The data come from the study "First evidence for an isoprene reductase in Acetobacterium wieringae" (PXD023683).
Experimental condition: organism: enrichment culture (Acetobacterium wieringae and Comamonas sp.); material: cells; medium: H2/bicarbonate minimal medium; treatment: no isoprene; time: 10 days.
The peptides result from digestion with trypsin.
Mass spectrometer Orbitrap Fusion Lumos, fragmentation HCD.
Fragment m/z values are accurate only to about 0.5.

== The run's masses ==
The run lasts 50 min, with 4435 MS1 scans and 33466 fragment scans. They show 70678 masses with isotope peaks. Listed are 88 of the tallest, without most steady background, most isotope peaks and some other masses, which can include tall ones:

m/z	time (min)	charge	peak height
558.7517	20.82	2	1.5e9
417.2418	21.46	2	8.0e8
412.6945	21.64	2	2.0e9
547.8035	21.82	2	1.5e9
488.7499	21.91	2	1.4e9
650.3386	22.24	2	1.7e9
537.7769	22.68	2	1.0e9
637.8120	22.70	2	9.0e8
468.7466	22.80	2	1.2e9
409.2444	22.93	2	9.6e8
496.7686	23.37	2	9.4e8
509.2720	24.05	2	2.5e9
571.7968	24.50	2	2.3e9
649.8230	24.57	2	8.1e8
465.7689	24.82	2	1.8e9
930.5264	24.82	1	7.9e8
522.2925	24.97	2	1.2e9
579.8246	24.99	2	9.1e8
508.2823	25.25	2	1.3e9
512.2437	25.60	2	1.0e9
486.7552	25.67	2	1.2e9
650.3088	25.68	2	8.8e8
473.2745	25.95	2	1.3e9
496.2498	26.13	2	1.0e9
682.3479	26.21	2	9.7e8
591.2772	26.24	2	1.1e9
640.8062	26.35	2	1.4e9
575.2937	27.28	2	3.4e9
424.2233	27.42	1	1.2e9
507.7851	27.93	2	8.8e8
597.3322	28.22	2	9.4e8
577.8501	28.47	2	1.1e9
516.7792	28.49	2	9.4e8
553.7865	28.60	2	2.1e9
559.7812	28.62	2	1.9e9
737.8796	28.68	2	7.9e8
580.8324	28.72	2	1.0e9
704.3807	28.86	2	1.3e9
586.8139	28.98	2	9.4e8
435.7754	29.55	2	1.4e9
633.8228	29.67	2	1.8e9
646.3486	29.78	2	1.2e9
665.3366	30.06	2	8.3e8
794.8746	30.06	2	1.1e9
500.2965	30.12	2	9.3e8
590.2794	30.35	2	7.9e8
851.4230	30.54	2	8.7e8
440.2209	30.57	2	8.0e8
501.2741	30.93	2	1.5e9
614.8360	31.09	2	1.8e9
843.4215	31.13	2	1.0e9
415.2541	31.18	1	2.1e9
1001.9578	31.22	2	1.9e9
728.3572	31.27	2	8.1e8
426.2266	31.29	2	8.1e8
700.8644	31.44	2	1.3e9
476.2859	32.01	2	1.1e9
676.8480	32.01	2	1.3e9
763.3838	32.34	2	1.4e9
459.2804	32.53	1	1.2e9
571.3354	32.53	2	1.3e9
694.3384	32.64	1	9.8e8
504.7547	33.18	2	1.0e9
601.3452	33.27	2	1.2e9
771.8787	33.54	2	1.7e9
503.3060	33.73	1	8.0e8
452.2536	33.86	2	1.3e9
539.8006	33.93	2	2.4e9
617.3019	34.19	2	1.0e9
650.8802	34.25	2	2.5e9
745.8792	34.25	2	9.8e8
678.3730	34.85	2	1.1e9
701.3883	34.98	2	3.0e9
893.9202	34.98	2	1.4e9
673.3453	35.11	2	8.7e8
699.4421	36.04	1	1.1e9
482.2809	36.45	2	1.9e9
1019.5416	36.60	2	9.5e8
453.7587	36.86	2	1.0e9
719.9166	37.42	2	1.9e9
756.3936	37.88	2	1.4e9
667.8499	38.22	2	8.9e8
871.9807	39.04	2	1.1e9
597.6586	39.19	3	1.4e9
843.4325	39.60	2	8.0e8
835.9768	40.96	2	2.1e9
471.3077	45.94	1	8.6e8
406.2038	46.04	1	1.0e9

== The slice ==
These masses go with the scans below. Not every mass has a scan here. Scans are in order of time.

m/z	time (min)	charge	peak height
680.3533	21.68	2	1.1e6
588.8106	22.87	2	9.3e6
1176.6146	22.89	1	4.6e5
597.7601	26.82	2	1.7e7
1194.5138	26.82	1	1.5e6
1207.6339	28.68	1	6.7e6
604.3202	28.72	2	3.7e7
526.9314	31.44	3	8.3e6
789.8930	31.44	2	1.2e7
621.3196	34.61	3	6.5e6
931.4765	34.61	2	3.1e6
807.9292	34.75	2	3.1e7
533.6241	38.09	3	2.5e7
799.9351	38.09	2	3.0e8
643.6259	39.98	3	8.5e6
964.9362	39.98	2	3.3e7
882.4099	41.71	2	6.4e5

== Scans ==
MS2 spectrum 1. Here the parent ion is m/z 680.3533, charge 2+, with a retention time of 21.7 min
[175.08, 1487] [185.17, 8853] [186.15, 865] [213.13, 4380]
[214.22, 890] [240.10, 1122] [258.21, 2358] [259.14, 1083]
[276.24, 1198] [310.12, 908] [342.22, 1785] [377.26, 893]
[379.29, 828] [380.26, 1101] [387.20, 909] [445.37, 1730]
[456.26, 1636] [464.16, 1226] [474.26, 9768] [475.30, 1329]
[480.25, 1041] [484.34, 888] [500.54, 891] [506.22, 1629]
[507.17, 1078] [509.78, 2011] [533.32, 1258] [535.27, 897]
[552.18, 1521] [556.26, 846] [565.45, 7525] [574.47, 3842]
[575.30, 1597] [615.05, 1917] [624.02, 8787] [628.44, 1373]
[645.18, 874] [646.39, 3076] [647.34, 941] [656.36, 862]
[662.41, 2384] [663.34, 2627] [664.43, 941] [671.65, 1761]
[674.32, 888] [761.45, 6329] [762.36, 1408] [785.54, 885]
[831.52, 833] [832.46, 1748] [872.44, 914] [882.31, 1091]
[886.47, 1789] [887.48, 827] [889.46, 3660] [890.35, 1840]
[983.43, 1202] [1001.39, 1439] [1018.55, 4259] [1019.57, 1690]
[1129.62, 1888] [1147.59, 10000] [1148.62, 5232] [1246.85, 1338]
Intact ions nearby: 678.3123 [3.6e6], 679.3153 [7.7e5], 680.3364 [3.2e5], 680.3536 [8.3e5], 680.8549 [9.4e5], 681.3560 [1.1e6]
Sequence: IVEEKDATPTEK, secure
Annotation: y2 (276.24); y3 (377.26); y4 (474.26); y5 (575.30); y6 (646.39); y7 (761.45); y8 (889.46); y8++ (445.37); y9 (1018.55); y9++ (509.78); y10 (1147.59); y10++ (574.47); y11++ (624.02); b2 (213.13); b3 (342.22); b7 (785.54); b8 (886.47); b9 (983.43); y2-H2O (258.21); y4-H2O (456.26); y8-NH3 (872.44); y10-H2O++ (565.45); a2 (185.17); parent-H2O++ (671.65); y4 13C (475.30); y6 13C (647.34); y7 13C (762.36); b8 13C (887.48); y8 13C (890.35); y9 13C (1019.57); y10 13C (1148.62)

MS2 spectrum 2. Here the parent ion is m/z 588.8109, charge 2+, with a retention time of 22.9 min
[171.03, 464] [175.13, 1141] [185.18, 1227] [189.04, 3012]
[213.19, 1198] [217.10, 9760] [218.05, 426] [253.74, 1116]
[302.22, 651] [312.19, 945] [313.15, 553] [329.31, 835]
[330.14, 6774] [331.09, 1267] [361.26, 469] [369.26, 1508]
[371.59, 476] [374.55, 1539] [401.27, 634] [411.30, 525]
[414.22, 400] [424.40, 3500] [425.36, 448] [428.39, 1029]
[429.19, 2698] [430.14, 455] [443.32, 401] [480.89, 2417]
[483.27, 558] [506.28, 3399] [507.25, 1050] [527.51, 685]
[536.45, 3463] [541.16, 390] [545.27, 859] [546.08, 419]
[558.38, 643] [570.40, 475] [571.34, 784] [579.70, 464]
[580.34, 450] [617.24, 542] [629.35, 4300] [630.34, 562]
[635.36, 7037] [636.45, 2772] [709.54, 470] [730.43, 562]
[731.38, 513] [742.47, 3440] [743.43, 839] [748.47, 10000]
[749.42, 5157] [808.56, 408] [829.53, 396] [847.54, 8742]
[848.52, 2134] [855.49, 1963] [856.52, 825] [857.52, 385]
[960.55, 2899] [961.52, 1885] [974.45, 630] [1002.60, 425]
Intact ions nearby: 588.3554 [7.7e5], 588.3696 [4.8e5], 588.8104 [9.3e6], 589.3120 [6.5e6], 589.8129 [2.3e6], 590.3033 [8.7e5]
Sequence: SEIVIEHGHR, secure
Annotation: y1 (175.13); y3 (369.26); y4 (506.28); y5 (635.36); y6 (748.47); y7 (847.54); y7++ (424.40); y8 (960.55); y8++ (480.89); y9++ (545.27); b2 (217.10); b3 (330.14); b4 (429.19); b7 (808.56); b9 (1002.60); y5-H2O (617.24); y6-H2O (730.43); y7-H2O (829.53); b4-H2O (411.30); a2 (189.04); a3 (302.22); a4 (401.27); y2 or b3-H2O (312.19); b4 13C (430.14); y4 13C (507.25); y5 13C (636.45); y6 13C (749.42); y7 13C (848.52); y8 13C (961.52)

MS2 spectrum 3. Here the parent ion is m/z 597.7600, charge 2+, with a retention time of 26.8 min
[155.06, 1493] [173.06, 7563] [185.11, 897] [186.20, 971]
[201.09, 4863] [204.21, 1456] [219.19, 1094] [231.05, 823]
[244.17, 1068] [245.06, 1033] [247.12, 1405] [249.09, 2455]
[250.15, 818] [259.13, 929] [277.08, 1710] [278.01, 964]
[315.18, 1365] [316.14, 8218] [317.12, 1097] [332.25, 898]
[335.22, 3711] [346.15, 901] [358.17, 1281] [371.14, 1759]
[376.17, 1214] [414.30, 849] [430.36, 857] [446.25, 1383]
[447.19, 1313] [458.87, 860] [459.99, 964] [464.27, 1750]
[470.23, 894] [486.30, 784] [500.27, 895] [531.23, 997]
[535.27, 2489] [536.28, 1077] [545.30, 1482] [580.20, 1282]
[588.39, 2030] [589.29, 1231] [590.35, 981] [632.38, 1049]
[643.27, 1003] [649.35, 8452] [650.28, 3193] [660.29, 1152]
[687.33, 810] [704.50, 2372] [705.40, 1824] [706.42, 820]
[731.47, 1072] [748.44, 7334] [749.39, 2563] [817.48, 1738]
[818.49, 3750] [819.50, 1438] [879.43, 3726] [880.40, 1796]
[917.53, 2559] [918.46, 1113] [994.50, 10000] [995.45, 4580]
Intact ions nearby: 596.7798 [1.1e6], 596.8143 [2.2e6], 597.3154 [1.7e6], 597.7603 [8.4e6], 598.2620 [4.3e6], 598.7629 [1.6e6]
Sequence: AEDMVNAEMGK, secure
Annotation: y2 (204.21); y3 (335.22); y4 (464.27); y5 (535.27); y6 (649.35); y7 (748.44); y8 (879.43); y9 (994.50); b2 (201.09); b3 (316.14); b6 (660.29); y2-H2O (186.20); y4-H2O (446.25); b6-NH3 (643.27); a2 (173.06); b7 or y7-NH3 (731.47); y5 13C (536.28); y6 13C (650.28); y7 13C (749.39); y8 13C (880.40); y9 13C (995.45)

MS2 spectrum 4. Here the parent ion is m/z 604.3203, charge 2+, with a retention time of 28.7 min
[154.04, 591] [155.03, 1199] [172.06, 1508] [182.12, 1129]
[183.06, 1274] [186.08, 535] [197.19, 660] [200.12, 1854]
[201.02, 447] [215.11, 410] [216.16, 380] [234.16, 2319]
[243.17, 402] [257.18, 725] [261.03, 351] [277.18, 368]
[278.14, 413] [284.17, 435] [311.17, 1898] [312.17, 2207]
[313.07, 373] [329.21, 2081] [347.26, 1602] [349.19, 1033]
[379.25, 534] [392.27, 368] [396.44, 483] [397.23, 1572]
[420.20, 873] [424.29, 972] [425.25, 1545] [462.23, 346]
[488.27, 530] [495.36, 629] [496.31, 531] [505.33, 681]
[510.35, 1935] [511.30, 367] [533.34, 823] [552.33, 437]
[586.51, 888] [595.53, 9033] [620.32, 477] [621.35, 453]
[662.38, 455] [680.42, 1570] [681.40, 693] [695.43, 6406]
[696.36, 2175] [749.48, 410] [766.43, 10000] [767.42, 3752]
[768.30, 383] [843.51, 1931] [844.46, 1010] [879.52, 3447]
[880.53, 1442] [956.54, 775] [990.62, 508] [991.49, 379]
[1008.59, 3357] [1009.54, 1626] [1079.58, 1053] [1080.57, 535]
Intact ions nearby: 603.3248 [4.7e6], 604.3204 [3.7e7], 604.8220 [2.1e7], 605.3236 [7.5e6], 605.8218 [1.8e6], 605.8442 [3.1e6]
Sequence: QAEIAGQYLSK, secure
Annotation: y2 (234.16); y3 (347.26); y4 (510.35); y6 (695.43); y7 (766.43); y8 (879.52); y9 (1008.59); y10 (1079.58); b2 (200.12); b3 (329.21); y5-H2O (620.32); y7-NH3 (749.48); y9-H2O (990.62); b2-H2O (182.12); b2-NH3 (183.06); b3-H2O (311.17); b3-NH3 (312.17); b4-H2O (424.29); b4-NH3 (425.25); b5-H2O (495.36); b6-H2O (552.33); b7-H2O (680.42); b8-H2O (843.51); b9-H2O (956.54); a2 (172.06); parent-H2O++ (595.53); y4 13C (511.30); y6 13C (696.36); y7 13C (767.42); b8-H2O 13C (844.46); y8 13C (880.53); y9 13C (1009.54); y10 13C (1080.57)

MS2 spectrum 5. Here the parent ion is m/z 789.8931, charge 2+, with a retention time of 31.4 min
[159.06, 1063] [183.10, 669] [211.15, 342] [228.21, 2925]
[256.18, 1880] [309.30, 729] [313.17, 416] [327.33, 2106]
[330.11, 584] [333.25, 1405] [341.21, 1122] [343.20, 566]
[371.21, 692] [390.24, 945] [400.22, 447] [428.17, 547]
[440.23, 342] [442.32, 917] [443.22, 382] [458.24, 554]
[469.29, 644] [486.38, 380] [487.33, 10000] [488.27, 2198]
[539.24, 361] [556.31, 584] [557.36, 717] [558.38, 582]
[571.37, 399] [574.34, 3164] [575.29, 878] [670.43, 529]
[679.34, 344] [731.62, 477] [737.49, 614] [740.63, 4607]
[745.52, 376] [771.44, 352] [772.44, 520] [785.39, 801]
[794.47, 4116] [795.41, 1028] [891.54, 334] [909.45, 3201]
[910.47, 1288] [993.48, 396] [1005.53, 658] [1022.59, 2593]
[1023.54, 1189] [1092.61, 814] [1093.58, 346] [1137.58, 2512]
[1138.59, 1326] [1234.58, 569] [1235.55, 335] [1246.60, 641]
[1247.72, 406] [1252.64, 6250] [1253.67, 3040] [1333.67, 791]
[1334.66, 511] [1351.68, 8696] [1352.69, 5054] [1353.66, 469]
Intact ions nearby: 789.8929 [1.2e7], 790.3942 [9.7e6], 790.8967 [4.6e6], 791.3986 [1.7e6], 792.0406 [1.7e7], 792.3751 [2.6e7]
Sequence: VKVDDLDGYSPGWK, secure
Annotation: y2 (333.25); y3 (390.24); y4 (487.33); y5 (574.34); y6 (737.49); y7 (794.47); y8 (909.45); y9 (1022.59); y10 (1137.58); y11 (1252.64); y12 (1351.68); y13++ (740.63); b2 (228.21); b3 (327.33); b4 (442.32); b6 (670.43); b7 (785.39); b10 (1092.61); b12 (1246.60); y4-H2O (469.29); y5-H2O (556.31); y8-H2O (891.54); y11-H2O (1234.58); y12-H2O (1333.67); b2-NH3 (211.15); b3-H2O (309.30); b5-H2O (539.24); imm W (159.06); b4 13C (443.22); y4 13C (488.27); y5 13C (575.29); y7 13C (795.41); y8 13C (910.47); y9 13C (1023.54); b10 13C (1093.58); y10 13C (1138.59); b12 13C (1247.72); y11 13C (1253.67); y12 13C (1352.69)

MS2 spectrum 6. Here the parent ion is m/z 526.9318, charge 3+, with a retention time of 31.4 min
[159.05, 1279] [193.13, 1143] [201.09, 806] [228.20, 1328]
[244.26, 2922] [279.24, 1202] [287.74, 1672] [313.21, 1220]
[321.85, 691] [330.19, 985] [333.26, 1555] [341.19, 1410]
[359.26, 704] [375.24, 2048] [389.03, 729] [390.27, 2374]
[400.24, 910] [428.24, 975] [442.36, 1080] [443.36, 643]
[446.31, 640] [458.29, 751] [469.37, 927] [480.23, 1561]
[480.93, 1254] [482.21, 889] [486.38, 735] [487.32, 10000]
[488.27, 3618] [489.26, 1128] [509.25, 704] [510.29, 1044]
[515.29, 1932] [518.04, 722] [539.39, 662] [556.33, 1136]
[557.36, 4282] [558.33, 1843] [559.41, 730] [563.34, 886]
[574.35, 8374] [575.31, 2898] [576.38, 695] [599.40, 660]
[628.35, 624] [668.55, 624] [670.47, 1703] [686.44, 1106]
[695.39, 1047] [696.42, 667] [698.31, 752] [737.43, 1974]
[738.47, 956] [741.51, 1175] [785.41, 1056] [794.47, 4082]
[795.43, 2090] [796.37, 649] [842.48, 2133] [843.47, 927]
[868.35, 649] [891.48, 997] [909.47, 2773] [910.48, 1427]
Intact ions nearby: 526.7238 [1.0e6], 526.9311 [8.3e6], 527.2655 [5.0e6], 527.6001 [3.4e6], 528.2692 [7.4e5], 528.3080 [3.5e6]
The same neutral mass as scan 5, at another charge and at about the same time. The peaks in common include scan 5's b7, y2, y3, y4, y5, y6, y7 and y8.
Sequence: VKVDDLDGYSPGWK, secure
Annotation: y2 (333.26); y3 (390.27); y4 (487.32); y4++ (244.26); y5 (574.35); y5++ (287.74); y6 (737.43); y7 (794.47); y8 (909.47); b2 (228.20); b4 (442.36); b5 (557.36); b5++ (279.24); b6 (670.47); b7 (785.41); b8 (842.48); y5-H2O (556.33); y8-H2O (891.48); y8-H2O++ (446.31); b5-H2O (539.39); imm W (159.05); y4 13C (488.27); b5 13C (558.33); y5 13C (575.31); y6 13C (738.47); y7 13C (795.43); b8 13C (843.47); y8 13C (910.48)

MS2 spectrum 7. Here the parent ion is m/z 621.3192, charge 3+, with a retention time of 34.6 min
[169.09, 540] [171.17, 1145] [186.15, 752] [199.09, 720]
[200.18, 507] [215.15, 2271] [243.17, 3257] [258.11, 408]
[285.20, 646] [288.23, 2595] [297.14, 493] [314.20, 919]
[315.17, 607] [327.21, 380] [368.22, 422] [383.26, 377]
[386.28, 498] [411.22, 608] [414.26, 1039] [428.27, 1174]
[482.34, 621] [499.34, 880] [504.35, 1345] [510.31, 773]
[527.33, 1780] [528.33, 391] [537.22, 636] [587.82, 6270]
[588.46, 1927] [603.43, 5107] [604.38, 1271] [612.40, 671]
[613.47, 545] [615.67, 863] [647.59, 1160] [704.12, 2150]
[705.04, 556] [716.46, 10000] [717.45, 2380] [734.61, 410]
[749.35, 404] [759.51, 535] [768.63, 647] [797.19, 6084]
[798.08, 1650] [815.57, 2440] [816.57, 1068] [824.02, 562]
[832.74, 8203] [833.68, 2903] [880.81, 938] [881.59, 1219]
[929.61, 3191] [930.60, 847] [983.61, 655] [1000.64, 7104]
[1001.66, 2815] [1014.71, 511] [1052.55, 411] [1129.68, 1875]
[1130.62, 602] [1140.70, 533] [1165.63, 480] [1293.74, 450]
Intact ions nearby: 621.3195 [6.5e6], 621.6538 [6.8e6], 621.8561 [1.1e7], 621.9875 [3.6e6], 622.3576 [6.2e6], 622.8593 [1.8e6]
Sequence: TPAGEIQLFRPDENFK, secure
Annotation: y4 (537.22); y6 (749.35); y8 (1052.55); y9 (1165.63); y10 (1293.74); y10++ (647.59); y11++ (704.12); y12++ (768.63); y13++ (797.19); y14++ (832.74); y15++ (880.81); y15+++ (587.82); b2 (199.09); b4 (327.21); y12-H2O++ (759.51); a2 (171.17); a5 (428.27); parent-H2O+++ (615.67)

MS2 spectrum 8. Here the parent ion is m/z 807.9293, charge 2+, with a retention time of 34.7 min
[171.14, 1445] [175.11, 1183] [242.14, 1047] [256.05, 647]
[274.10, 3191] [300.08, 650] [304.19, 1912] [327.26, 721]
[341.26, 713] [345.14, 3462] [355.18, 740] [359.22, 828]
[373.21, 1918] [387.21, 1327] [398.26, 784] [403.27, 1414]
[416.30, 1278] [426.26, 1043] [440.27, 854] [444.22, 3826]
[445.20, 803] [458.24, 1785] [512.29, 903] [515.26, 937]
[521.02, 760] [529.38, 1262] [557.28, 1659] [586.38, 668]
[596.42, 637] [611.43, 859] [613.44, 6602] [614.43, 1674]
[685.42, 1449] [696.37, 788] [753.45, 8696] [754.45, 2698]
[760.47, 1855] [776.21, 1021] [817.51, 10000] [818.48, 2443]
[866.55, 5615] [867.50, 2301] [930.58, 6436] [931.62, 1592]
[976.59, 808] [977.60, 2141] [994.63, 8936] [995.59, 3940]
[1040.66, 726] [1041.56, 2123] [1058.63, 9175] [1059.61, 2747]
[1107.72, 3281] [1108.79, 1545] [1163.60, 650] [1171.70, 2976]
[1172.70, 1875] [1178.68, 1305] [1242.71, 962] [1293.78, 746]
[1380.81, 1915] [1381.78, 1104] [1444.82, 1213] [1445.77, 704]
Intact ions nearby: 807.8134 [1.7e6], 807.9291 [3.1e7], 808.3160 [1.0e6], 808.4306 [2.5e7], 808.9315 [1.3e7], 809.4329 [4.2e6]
Sequence: AVSDAIQLGM(ox)PLVER, secure
Annotation: y1 (175.11); y2 (304.19); y3 (403.27); y5 (613.44); y6 (760.47); y7 (817.51); y8 (930.58); y9 (1058.63); y10 (1171.70); y10++ (586.38); y11 (1242.71); y13 (1444.82); b2 (171.14); b4 (373.21); b5 (444.22); b6 (557.28); b7 (685.42); y5-NH3 (596.42); y9-H2O (1040.66); y9-NH3 (1041.56); y9-H2O++ (521.02); b4-H2O (355.18); b5-H2O (426.26); b13-H2O (1293.78); a4 (345.14); a5 (416.30); a6 (529.38); b5 13C (445.20); y5 13C (614.43); y7 13C (818.48); y8 13C (931.62); y9 13C (1059.61); y10 13C (1172.70); y13 13C (1445.77)

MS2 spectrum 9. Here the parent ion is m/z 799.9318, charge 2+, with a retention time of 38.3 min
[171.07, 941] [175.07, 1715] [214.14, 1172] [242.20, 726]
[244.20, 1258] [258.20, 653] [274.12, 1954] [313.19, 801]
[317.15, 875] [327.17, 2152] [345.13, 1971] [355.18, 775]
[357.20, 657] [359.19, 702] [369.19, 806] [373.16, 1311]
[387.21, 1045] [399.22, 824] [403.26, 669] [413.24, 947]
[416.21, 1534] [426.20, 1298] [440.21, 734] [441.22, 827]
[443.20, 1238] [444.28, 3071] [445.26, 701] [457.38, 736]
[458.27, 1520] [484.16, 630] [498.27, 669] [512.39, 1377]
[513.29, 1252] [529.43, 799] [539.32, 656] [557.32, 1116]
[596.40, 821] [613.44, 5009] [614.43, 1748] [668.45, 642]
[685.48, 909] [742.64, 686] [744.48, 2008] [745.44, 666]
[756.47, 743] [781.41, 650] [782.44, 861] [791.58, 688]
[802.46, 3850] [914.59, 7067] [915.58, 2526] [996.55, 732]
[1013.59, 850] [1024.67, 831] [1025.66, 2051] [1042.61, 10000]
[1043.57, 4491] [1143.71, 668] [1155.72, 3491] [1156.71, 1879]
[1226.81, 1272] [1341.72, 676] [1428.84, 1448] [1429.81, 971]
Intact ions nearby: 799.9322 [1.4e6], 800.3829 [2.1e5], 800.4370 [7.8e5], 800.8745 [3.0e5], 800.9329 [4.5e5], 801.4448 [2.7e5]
Compared with scan 8, the neutral mass is about 16.00 Da lighter. Recurring here: that scan's b2, b4, b5, b6, b7, y1, y3 and y5. Shifted by that mass: scan 8's y6 to 744.48, y8 to 914.59, y9 to 1042.61, y10 to 1155.72, y11 to 1226.81.
Sequence: AVSDAIQLGMPLVER, secure
Annotation: y1 (175.07); y3 (403.26); y5 (613.44); y6 (744.48); y8 (914.59); y9 (1042.61); y10 (1155.72); y11 (1226.81); y12 (1341.72); y13 (1428.84); b2 (171.07); b3 (258.20); b4 (373.16); b5 (444.28); b6 (557.32); b7 (685.48); y4-H2O (498.27); y5-NH3 (596.40); y9-H2O (1024.67); y9-NH3 (1025.66); b4-H2O (355.18); b5-H2O (426.20); b6-H2O (539.32); b7-NH3 (668.45); b8-NH3 (781.41); a5 (416.21); a6 (529.43); b5 13C (445.26); y5 13C (614.43); y6 13C (745.44); y8 13C (915.58); y9 13C (1043.57); y10 13C (1156.71); y13 13C (1429.81)

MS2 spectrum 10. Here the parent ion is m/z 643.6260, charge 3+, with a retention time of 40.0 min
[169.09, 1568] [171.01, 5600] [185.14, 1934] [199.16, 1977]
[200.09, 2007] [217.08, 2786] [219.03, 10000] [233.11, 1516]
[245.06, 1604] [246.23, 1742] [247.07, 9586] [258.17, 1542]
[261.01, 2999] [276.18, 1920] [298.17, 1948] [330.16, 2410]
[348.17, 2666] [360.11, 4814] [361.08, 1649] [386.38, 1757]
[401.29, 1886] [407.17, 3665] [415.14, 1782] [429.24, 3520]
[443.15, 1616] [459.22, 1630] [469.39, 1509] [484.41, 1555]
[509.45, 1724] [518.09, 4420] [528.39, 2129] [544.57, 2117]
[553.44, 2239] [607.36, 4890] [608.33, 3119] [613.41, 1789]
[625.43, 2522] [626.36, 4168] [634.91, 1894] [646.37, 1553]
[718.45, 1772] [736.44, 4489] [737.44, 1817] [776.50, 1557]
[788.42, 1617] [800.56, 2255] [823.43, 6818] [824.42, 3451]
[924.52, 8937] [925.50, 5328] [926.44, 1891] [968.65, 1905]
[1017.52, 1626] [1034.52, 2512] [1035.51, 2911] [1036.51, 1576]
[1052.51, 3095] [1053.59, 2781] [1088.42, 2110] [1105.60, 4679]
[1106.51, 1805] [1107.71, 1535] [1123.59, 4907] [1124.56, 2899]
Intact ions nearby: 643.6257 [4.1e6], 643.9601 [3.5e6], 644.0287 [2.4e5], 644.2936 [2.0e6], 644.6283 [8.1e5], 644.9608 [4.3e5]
Sequence: DMIMESVAQTSESLMEK, secure
Annotation: y2 (276.18); y3 (407.17); y5 (607.36); y6 (736.44); y7 (823.43); y8 (924.52); y9 (1052.51); y10 (1123.59); b2 (247.07); b3 (360.11); y2-H2O (258.17); y9-H2O (1034.52); y9-NH3 (1035.51); y12-H2O++ (646.37); y14-H2O++ (776.50); b7-H2O (788.42); a2 (219.03); b3 13C (361.08); y6 13C (737.44); y7 13C (824.42); y8 13C (925.50); y9-NH3 13C (1036.51); y10 13C (1124.56)

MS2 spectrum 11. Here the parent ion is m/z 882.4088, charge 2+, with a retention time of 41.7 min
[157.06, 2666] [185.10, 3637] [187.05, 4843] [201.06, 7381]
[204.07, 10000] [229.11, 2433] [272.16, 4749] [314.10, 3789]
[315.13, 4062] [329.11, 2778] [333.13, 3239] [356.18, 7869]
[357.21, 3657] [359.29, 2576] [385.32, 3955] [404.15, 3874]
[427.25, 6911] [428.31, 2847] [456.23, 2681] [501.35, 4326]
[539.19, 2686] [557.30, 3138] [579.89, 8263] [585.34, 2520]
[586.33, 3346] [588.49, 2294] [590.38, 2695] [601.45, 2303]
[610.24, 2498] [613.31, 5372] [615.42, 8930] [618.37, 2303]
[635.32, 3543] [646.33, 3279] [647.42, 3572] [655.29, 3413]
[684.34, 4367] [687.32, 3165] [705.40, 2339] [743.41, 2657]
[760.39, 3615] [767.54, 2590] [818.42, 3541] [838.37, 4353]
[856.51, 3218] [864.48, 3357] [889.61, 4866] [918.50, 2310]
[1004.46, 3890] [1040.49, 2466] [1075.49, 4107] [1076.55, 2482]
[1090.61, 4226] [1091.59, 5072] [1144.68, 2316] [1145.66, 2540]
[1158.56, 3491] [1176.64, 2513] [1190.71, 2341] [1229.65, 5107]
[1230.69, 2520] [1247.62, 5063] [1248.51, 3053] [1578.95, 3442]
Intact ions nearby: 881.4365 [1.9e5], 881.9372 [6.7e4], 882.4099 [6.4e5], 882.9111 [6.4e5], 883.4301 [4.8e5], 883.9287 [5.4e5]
Sequence: LDYPEEAWATAIAEAN, secure
Annotation: y2 (204.07); y3 (333.13); y4 (404.15); y6 (588.49); y8 (760.39); b2 (229.11); b5 (618.37); b7 (818.42); b8 (1004.46); b9 (1075.49); b10 (1176.64); b11 (1247.62); y8-NH3 (743.41); b10-H2O (1158.56); a2 (201.06); a5 (590.38); b9 13C (1076.55); b11 13C (1248.51)

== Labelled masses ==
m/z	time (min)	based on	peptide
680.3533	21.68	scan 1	IVEEKDATPTEK
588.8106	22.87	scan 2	SEIVIEHGHR
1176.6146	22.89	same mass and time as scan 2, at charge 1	SEIVIEHGHR
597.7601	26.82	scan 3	AEDMVNAEMGK
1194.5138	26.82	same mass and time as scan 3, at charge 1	AEDMVNAEMGK
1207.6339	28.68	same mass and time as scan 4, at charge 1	QAEIAGQYLSK
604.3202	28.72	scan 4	QAEIAGQYLSK
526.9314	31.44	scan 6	VKVDDLDGYSPGWK
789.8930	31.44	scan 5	VKVDDLDGYSPGWK
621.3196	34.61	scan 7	TPAGEIQLFRPDENFK
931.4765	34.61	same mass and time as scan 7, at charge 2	TPAGEIQLFRPDENFK
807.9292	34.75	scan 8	AVSDAIQLGM(ox)PLVER
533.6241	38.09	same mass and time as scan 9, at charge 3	AVSDAIQLGMPLVER
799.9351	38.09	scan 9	AVSDAIQLGMPLVER
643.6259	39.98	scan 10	DMIMESVAQTSESLMEK
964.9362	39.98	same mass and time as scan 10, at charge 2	DMIMESVAQTSESLMEK
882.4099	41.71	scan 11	LDYPEEAWATAIAEAN